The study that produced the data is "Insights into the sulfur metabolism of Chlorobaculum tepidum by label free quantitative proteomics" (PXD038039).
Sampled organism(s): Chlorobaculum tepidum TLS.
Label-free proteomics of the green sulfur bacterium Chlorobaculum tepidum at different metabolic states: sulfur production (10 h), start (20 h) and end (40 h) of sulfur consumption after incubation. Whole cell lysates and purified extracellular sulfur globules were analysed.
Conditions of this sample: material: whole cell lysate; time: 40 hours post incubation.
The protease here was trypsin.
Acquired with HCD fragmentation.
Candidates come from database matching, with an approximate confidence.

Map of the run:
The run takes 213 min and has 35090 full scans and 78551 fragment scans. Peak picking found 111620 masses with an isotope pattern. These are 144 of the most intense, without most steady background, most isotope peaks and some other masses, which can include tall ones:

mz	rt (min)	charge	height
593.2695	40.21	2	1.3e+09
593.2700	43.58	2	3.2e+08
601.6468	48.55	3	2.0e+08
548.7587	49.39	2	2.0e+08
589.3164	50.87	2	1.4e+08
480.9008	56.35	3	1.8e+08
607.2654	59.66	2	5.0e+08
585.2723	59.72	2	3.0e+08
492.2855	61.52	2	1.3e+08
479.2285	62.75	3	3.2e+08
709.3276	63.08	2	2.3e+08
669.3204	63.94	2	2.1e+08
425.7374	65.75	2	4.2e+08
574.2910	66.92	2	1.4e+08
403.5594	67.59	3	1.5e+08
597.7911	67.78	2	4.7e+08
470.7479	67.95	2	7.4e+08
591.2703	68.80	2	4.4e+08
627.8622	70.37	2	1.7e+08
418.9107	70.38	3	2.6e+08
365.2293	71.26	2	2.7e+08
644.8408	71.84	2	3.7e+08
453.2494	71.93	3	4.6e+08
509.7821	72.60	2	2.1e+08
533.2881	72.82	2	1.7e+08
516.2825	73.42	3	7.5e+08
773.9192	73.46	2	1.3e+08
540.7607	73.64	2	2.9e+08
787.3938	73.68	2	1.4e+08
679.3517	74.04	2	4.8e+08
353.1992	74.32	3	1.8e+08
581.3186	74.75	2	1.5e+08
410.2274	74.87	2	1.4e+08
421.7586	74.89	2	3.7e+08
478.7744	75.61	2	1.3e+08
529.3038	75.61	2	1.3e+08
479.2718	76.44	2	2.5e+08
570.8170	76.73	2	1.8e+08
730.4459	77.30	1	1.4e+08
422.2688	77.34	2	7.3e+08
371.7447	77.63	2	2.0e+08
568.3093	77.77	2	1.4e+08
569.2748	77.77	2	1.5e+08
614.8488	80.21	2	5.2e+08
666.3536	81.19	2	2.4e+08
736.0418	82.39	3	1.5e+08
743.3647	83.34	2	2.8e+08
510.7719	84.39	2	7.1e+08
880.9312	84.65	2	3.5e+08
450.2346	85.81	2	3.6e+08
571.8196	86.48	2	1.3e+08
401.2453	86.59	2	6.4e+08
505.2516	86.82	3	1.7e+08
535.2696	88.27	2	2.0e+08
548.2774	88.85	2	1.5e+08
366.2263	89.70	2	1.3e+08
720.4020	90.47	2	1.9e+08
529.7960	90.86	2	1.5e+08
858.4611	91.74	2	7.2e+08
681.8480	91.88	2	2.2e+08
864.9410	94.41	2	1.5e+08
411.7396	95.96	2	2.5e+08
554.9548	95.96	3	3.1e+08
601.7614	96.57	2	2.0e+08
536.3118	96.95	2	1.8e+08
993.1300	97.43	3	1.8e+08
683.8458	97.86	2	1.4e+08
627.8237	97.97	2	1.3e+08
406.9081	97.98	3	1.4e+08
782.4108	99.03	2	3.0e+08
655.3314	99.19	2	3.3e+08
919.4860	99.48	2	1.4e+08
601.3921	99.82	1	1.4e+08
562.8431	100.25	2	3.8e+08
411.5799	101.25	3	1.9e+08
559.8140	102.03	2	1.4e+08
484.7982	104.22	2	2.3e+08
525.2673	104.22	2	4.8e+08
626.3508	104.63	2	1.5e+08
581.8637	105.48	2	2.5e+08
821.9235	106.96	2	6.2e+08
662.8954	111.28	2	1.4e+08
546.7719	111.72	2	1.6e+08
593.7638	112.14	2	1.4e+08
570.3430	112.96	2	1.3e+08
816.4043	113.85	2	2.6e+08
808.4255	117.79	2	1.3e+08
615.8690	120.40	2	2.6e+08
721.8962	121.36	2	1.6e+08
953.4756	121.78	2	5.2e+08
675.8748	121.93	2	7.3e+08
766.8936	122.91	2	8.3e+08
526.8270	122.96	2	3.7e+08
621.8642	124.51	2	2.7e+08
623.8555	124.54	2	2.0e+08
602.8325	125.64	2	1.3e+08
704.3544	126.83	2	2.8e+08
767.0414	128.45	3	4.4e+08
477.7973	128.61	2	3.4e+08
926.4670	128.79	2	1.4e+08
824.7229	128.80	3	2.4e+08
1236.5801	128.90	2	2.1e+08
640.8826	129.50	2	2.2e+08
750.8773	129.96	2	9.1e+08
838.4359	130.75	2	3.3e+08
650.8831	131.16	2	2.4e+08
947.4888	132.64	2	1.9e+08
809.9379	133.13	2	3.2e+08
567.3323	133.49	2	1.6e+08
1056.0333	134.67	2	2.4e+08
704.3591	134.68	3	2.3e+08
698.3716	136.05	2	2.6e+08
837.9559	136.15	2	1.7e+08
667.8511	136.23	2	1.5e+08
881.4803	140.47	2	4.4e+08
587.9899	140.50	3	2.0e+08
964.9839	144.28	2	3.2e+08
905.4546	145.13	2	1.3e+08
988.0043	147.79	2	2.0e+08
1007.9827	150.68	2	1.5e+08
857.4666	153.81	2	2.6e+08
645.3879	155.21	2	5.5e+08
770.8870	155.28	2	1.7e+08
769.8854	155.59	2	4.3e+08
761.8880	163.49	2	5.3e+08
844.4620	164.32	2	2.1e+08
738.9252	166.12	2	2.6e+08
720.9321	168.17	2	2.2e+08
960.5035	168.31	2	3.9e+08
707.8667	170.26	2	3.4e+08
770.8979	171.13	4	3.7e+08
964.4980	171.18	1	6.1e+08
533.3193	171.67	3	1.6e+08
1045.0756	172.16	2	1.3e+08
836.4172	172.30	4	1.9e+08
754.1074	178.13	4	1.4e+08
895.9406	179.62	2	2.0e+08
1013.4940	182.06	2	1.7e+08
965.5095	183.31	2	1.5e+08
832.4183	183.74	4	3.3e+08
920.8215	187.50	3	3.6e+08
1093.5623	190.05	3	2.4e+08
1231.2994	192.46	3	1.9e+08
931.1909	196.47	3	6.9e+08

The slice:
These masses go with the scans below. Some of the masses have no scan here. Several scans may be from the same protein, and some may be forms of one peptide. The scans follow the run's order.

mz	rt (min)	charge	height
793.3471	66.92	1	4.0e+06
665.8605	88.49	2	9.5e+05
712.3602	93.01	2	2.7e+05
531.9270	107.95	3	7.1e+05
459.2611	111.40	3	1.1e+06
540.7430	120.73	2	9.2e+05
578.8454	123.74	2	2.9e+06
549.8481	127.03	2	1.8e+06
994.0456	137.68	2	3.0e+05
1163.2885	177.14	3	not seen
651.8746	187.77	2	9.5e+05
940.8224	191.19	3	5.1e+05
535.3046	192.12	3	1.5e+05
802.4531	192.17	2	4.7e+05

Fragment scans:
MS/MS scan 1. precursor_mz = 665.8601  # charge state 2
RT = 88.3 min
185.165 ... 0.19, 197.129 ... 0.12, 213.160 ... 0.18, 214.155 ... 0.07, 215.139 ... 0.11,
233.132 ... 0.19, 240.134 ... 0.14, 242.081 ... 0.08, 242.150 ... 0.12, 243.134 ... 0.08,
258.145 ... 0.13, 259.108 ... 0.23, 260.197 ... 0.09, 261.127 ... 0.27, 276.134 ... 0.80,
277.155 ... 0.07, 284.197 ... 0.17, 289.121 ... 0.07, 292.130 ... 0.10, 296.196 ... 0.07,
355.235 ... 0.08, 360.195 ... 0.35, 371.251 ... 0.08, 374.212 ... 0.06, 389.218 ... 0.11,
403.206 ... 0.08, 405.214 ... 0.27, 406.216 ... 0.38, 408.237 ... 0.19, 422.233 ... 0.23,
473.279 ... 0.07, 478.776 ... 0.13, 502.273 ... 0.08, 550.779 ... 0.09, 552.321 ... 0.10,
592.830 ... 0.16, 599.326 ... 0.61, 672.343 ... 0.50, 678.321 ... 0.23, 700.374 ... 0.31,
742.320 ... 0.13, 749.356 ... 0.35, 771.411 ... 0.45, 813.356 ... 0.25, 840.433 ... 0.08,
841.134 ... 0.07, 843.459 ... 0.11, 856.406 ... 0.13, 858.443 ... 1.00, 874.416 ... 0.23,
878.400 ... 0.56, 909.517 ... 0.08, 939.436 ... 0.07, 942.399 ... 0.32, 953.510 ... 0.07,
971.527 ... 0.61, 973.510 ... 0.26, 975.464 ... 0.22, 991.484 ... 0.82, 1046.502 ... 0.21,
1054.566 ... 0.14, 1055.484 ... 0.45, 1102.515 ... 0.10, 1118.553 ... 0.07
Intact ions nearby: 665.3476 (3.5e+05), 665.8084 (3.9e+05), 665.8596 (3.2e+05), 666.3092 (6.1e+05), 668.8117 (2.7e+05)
Matches:
  VLM(ox)LSATPVNNR, near certain, 99%
Peaks accounted for:
- y8, 858.44
- y9, 971.53
- y5, 599.33
- y7, 771.41
- b3, 360.20
- y6, 700.37
- a2, 185.17
- b2, 213.16
- y10-CH4SO, 1054.57
- y10-H2O++, 550.78
- y8-H2O, 840.43
- y4, 502.27
- y3, 403.21
- b3-CH4SO, 296.20
- y10, 1118.55
- y9-H2O, 953.51
- b4, 473.28
- internal-LM(ox)L, 374.21
Apparently also in the isolation window: FQIEAGM(ox)EYAR (2+), giving b2 276.13, b3 389.22, y6 742.32, y7 813.36, y8 942.40, y9 1055.48

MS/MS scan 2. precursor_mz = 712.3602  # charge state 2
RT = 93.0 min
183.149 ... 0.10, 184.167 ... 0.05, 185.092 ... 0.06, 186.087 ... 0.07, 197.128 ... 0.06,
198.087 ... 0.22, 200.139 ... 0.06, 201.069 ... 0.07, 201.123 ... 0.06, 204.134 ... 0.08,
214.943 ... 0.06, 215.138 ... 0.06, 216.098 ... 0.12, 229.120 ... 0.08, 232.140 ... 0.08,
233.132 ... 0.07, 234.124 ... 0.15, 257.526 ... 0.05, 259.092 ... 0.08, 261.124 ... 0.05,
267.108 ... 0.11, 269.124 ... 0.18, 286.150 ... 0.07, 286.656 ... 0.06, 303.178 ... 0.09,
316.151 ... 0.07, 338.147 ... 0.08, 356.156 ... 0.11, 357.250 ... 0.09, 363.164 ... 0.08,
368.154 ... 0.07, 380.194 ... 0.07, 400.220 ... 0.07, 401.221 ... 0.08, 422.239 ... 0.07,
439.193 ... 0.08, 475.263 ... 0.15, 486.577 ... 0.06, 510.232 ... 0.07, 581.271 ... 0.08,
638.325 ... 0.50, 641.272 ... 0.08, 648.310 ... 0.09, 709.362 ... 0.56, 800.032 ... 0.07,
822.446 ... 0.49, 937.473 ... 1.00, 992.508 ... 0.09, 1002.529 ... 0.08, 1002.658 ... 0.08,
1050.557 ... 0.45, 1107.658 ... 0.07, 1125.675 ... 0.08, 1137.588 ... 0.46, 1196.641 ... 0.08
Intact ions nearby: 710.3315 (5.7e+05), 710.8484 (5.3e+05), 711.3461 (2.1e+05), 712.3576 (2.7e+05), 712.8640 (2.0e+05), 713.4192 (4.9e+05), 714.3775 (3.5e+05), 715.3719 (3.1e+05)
Matches:
  AGSASIDLAYTAAGR, near certain, 99%
Peaks accounted for:
- y9, 937.47
- y7, 709.36
- y6, 638.33
- y8, 822.45
- y11, 1137.59
- y10, 1050.56
- b3-H2O, 198.09
- b4-H2O, 269.12
- y5, 475.26
- b3, 216.10
- b5-H2O, 356.16
- y3, 303.18
- y2, 232.14
- internal-ID, 229.12
- internal-SID, 316.15
- y3-NH3, 286.15
- internal-SI, 201.12

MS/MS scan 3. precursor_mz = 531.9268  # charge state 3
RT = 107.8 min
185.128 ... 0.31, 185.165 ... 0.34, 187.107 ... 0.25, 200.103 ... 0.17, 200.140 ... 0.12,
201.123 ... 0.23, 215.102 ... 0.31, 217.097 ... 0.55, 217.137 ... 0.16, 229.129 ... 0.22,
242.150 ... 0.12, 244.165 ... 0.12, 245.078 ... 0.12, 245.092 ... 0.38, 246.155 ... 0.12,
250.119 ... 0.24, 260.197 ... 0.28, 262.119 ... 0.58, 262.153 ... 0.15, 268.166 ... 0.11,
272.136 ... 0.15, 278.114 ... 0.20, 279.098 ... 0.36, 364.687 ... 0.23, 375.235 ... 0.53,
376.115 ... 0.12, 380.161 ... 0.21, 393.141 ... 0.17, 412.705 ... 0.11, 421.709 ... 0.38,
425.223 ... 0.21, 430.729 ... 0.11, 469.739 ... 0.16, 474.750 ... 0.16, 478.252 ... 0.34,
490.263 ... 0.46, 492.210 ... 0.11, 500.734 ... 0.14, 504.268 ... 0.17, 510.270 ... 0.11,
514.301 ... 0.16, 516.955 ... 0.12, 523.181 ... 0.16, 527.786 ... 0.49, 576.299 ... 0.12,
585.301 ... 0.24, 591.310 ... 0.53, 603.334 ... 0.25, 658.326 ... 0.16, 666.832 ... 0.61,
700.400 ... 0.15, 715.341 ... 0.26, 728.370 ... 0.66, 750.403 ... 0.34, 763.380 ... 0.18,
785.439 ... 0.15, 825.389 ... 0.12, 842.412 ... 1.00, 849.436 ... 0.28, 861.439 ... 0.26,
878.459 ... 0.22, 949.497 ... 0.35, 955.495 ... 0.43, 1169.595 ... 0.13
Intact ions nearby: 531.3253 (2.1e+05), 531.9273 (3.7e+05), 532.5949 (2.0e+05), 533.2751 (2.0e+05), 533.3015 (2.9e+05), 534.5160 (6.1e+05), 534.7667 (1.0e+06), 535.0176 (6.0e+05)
Matches:
  FNYDVLNHTDLSR, near certain, 99%
Peaks accounted for:
- y7, 842.41
- y6, 728.37
- y11++, 666.83
- b2, 262.12
- y5, 591.31
- y3, 375.24
- y9++, 527.79
- y4, 490.26
- y8, 955.50
- y7++, 421.71
- b2-NH3, 245.09
- internal-YD, 279.10
- y8++, 478.25
- internal-DV, 215.10
- y12-NH3++, 715.34
- internal-DV-CO, 187.11
- y10++, 585.30
- internal-NY-CO, 250.12
- y6++, 364.69
- internal-LS, 201.12
- internal-NY, 278.11
- internal-NYD, 393.14
- b4-NH3, 523.18
- y8-NH3++, 469.74
- y2, 262.15
- y10, 1169.60
- y7-NH3, 825.39
- y10-H2O++, 576.30
- y7-H2O++, 412.71
- internal-NYDV, 492.21

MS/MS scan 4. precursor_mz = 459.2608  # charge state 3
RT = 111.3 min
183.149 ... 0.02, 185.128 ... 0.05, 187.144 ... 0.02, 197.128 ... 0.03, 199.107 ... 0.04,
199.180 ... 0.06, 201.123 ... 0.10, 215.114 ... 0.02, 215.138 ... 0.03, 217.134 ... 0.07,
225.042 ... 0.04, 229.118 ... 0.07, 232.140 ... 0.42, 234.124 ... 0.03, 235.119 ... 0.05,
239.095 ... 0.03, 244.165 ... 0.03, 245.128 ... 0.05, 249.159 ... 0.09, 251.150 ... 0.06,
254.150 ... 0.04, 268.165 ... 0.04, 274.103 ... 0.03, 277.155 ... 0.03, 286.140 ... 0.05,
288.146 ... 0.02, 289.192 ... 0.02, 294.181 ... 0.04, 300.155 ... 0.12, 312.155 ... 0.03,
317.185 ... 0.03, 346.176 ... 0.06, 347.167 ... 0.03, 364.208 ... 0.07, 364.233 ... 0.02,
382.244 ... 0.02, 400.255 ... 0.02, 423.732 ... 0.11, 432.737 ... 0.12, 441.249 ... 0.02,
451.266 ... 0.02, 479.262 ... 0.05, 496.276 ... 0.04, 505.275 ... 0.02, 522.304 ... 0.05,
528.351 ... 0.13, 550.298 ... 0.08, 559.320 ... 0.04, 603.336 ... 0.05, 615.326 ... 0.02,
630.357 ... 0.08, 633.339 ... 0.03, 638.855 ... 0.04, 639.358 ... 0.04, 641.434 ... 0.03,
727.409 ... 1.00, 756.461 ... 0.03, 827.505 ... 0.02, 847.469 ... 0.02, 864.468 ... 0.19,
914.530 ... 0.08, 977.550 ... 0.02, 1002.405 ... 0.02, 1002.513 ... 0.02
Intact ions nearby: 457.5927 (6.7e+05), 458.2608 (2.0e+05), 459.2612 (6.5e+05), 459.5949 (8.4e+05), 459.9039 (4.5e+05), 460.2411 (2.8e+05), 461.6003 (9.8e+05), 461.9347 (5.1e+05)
Matches:
  VADLIHPAVLDGR, near certain, 99%
Peaks accounted for:
- y7, 727.41
- y2, 232.14
- y8, 864.47
- internal-ADL, 300.16
- y8++, 432.74
- y8-H2O++, 423.73
- internal-DL-CO, 201.12
- y6, 630.36
- internal-DL, 229.12
- y7++, 364.21
- internal-IH, 251.15
- internal-HP, 235.12
- y11++, 603.34
- internal-DLIH, 479.26
- b3, 286.14
- y12++ isotope, 639.36
- y12++, 638.86
- internal-PAV, 268.17
- internal-PAVLD, 496.28
- y5, 559.32
- y3, 347.17
- internal-LIH, 364.23
- y9, 977.55
- y2-NH3, 215.11
Apparently also in the isolation window: AIYLSADIPGVKK (3+), giving b2 185.13, y5 528.35, y6 641.43, y7 756.46, y9 914.53

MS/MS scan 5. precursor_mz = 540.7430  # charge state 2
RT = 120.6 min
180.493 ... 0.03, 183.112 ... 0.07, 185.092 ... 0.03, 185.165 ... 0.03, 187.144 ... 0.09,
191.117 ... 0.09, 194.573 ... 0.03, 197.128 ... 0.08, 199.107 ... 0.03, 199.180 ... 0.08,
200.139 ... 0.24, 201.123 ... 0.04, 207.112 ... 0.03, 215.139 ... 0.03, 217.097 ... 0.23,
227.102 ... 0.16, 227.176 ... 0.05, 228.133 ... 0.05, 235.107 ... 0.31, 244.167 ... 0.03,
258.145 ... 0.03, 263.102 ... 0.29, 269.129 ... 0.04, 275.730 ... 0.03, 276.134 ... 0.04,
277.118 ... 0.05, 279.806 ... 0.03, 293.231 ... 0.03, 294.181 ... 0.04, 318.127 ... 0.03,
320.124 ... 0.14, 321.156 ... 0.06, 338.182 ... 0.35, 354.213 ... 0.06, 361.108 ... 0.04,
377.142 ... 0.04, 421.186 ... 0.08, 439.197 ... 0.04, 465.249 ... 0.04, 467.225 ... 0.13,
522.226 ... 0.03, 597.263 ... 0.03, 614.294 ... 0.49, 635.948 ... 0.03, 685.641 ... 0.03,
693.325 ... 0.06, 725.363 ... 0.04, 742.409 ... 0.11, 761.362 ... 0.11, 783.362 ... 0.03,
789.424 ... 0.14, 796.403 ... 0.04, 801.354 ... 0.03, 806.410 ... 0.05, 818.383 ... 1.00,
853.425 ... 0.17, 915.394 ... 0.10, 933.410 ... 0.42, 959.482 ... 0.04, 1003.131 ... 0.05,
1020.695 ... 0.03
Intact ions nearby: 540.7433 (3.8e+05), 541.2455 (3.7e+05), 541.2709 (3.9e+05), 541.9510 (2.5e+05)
Matches:
  FDGFFEYR, near certain, 99%
Peaks accounted for:
- y6, 818.38
- y4, 614.29
- y7, 933.41
- y2, 338.18
- a2, 235.11
- b2, 263.10
- b3, 320.12
- y3, 467.23
- y5, 761.36
- y7-H2O, 915.39
- y2-NH3, 321.16
- internal-FE, 277.12
- y6-NH3, 801.35
- y4-NH3, 597.26

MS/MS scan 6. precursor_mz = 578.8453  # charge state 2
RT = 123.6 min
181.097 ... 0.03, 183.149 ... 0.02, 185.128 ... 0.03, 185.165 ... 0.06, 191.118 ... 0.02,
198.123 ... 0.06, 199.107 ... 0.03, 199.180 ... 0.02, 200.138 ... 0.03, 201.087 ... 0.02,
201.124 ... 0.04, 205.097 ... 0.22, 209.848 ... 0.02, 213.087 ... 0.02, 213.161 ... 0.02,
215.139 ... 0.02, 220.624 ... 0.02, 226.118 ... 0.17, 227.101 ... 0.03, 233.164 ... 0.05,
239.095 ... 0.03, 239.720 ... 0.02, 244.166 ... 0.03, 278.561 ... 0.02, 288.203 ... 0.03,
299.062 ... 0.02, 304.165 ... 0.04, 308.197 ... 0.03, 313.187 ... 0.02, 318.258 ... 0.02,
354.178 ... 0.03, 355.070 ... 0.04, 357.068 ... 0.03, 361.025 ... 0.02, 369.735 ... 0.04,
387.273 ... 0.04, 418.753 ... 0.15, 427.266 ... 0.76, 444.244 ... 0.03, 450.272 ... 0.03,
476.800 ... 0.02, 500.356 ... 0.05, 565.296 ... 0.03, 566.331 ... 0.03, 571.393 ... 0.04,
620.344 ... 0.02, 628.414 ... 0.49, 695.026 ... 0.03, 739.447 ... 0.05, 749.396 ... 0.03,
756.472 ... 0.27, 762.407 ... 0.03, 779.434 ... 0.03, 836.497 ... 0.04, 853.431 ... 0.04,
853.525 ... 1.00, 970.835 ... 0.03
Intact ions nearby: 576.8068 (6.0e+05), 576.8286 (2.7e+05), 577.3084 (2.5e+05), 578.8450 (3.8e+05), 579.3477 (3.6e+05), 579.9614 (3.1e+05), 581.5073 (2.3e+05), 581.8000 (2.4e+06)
Matches:
  FGVPQGALVIR, near certain, 99%
Peaks accounted for:
- y8, 853.53
- y8++, 427.27
- y6, 628.41
- y7, 756.47
- b2, 205.10
- internal-PQ, 226.12
- y8-NH3++, 418.75
- internal-PQ-CO, 198.12
- internal-LV-CO, 185.17
- y7-NH3, 739.45
- y4, 500.36
- y8-NH3, 836.50
- y5, 571.39
- b3, 304.17
- y3, 387.27
- internal-PQGA, 354.18
- internal-AL, 185.13
- internal-PQGALV, 566.33
- y2, 288.20
- internal-LV, 213.16
- y9++, 476.80

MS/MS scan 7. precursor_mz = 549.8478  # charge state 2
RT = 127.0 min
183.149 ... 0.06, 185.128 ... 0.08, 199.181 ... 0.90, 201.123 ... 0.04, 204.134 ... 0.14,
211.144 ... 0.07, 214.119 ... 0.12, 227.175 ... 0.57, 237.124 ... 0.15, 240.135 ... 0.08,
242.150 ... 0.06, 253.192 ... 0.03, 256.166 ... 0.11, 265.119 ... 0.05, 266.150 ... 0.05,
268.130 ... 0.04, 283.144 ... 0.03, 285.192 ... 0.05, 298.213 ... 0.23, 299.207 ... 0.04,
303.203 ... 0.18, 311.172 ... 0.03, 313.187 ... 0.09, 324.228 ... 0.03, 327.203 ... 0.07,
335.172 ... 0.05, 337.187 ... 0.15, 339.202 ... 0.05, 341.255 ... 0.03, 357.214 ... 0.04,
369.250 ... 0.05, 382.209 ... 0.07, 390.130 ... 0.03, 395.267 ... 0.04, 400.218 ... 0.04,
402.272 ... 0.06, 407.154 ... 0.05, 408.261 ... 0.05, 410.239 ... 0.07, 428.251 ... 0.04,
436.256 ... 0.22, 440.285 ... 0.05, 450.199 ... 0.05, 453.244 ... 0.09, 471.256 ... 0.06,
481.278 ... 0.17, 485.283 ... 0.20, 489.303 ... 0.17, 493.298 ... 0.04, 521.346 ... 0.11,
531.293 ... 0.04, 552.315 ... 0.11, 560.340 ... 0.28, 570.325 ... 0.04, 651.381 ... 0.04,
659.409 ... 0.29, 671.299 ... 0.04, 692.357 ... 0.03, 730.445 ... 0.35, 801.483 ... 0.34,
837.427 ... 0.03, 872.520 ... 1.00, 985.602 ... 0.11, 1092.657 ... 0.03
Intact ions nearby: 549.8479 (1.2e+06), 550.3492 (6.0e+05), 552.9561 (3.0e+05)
Matches:
  LLAAAVASVVGK, near certain, 99%
Peaks accounted for:
- y10, 872.52
- a2, 199.18
- b2, 227.18
- y8, 730.45
- y9, 801.48
- y7, 659.41
- y6, 560.34
- b3, 298.21
- y3, 303.20
- y5, 489.30
- y2, 204.13
- internal-AAA, 214.12
- internal-LAA, 256.17
- b6-H2O, 521.35
- y11, 985.60
- internal-AAAV, 313.19
- internal-LA, 185.13
- internal-LAAA, 327.20
- y4, 402.27
- internal-AAV, 242.15
- b4, 369.25
- b5, 440.29
- y3-H2O, 285.19
- y8-NH3++, 357.21
- y10-NH3++, 428.25
- a4, 341.26

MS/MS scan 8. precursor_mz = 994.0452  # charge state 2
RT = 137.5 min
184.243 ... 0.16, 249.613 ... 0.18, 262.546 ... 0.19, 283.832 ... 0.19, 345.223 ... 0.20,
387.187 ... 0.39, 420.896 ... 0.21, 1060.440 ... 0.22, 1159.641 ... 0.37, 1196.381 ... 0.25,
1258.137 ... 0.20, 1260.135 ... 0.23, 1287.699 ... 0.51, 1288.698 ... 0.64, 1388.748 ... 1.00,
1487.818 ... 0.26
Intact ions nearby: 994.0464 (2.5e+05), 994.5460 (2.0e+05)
Matches:
  LDSALVTGAGSNQTTLLGLR, very likely, 90%
Peaks accounted for:
- y14, 1388.75
- y13 isotope, 1288.70
- y13, 1287.70
- b4, 387.19
- y11, 1159.64
- y15, 1487.82
- y3, 345.22

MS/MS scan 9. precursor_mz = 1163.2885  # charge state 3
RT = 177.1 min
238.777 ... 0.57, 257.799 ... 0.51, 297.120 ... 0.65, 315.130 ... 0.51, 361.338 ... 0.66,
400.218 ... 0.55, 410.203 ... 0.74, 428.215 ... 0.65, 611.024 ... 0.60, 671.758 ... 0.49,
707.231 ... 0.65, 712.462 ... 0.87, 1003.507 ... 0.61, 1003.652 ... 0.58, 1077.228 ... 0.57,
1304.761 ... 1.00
Matches:
  EAGGIVTGIAGSDDVFAHTSILAGSPLTHPLLLEK isolated at M+1, toss-up, 60%
Peaks accounted for:
- y12, 1304.76
- y6, 712.46
- b5-H2O, 410.20
- b5, 428.22
- b4-H2O, 297.12
- a5, 400.22
- b4, 315.13

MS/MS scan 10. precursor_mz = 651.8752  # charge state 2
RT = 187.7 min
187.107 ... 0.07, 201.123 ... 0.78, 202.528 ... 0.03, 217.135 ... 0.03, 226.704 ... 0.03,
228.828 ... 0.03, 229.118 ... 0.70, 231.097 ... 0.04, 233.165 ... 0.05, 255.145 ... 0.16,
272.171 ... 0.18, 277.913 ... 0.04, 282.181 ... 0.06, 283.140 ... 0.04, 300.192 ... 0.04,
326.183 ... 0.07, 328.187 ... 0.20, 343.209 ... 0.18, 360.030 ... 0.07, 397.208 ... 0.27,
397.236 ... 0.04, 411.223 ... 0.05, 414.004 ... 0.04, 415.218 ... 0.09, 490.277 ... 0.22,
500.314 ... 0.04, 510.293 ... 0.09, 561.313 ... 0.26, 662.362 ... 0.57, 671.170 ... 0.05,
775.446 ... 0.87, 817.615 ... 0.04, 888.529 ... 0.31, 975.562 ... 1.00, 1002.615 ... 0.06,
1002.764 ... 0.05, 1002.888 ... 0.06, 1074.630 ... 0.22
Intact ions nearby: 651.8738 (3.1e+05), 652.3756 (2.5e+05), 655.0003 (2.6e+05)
Matches:
  DLVSILTAFAPR, near certain, 99%
Peaks accounted for:
- y9, 975.56
- y7, 775.45
- a2, 201.12
- b2, 229.12
- y6, 662.36
- y8, 888.53
- b4-H2O, 397.21
- y5, 561.31
- y4, 490.28
- y10, 1074.63
- b3, 328.19
- y2, 272.17
- y3, 343.21
- y2-NH3, 255.15
- b4, 415.22
- b5-H2O, 510.29
- internal-VS, 187.11
- y3-NH3, 326.18
- a3, 300.19

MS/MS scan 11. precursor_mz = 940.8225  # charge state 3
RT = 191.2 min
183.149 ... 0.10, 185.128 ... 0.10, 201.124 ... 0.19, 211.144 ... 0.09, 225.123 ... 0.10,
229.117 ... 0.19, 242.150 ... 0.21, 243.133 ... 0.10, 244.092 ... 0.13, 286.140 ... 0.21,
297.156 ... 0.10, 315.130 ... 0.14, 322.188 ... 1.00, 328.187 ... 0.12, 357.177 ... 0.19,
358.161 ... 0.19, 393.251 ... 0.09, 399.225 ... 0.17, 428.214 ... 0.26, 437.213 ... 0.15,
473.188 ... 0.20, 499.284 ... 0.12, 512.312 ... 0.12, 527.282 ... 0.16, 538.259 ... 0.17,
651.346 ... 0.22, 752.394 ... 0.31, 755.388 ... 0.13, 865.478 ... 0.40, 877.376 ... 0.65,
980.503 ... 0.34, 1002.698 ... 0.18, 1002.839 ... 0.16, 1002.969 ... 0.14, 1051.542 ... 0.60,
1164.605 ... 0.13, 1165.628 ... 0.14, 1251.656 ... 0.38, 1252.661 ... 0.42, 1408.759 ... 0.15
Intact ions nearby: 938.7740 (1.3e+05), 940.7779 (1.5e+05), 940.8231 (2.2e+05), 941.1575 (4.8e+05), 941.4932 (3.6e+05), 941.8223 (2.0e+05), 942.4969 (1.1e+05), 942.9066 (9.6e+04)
Matches:
  LQDAVIDLEDLSTGVSIADLTLTDFR, near certain, 99%
Peaks accounted for:
- y2, 322.19
- y9, 1051.54
- y11 isotope, 1252.66
- y7, 865.48
- y11, 1251.66
- y8, 980.50
- y6, 752.39
- b4, 428.21
- y5, 651.35
- internal-DAV, 286.14
- b2, 242.15
- internal-DLED, 473.19
- b3, 357.18
- internal-LS, 201.12
- internal-ID, 229.12
- internal-DLE, 358.16
- internal-DAVI, 399.23
- y4, 538.26
- b5, 527.28
- y3, 437.21
- internal-QDA, 315.13
- internal-QD, 244.09
- b7, 755.39
- internal-VID, 328.19
- a5, 499.28
- internal-LE, 243.13
- b2-NH3, 225.12
- internal-IA, 185.13

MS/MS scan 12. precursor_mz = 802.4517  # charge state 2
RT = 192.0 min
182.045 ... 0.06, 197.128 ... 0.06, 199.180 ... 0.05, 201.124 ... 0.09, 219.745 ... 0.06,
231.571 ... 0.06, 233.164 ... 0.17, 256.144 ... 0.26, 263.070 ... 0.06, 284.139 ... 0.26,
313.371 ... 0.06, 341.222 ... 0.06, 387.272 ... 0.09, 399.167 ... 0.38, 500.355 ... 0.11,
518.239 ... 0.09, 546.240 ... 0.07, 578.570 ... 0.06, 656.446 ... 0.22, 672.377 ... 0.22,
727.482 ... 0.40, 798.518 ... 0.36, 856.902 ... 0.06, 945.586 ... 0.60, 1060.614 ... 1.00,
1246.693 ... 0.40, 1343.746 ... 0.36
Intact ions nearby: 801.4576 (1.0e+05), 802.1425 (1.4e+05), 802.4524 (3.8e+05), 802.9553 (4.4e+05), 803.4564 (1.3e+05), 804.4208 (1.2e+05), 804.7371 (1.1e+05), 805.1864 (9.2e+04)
Matches:
  LFPWDFAAGVLLVR, near certain, 99%
Peaks accounted for:
- y10, 1060.61
- y9, 945.59
- y11, 1246.69
- y7, 727.48
- internal-PWD, 399.17
- y8, 798.52
- y12, 1343.75
- internal-PW, 284.14
- internal-PW-CO, 256.14
- y12++, 672.38
- y6, 656.45
- a2, 233.16
- y4, 500.36
- y3, 387.27

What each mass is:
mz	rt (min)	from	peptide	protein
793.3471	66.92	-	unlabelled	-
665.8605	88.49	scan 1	VLM(ox)LSATPVNNR	DNA-dependent ATPase, SNF2 family protein (Q8KDY8)
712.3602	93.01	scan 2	AGSASIDLAYTAAGR	suhB
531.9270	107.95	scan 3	FNYDVLNHTDLSR	DNA-dependent ATPase, SNF2 family protein (Q8KDY8)
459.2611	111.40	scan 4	VADLIHPAVLDGR	DNA-dependent ATPase, SNF2 family protein (Q8KDY8)
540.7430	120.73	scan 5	FDGFFEYR	suhB
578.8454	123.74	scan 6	FGVPQGALVIR	DNA-dependent ATPase, SNF2 family protein (Q8KDY8)
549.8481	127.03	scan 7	LLAAAVASVVGK	DNA-dependent ATPase, SNF2 family protein (Q8KDY8)
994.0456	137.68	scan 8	LDSALVTGAGSNQTTLLGLR	DNA-dependent ATPase, SNF2 family protein (Q8KDY8)
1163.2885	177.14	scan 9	EAGGIVTGIAGSDDVFAHTSILAGSPLTHPLLLEK isolated at M+1 (uncertain)	suhB, if the peptide is right
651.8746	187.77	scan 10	DLVSILTAFAPR	DNA-dependent ATPase, SNF2 family protein (Q8KDY8)
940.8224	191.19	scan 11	LQDAVIDLEDLSTGVSIADLTLTDFR	DNA-dependent ATPase, SNF2 family protein (Q8KDY8)
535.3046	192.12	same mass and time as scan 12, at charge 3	LFPWDFAAGVLLVR	suhB
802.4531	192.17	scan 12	LFPWDFAAGVLLVR	suhB

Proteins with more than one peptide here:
- Scans 1, 3, 4, 6, 7, 8, 10 and 11: 8 peptides of DNA-dependent ATPase, SNF2 family protein (CT0906, Q8KDY8). These scans cover residues 12-24, 101-111, 307-319, 378-389, 714-733, 735-746, 870-895 and 1014-1025 of its 1067 residues.
- Scans 2, 5 and 12: 3 peptides of Inositol-1-monophosphatase (suhB, Q8KBX1). These scans cover residues 186-222 of its 264 residues. Scan 9 may belong here too.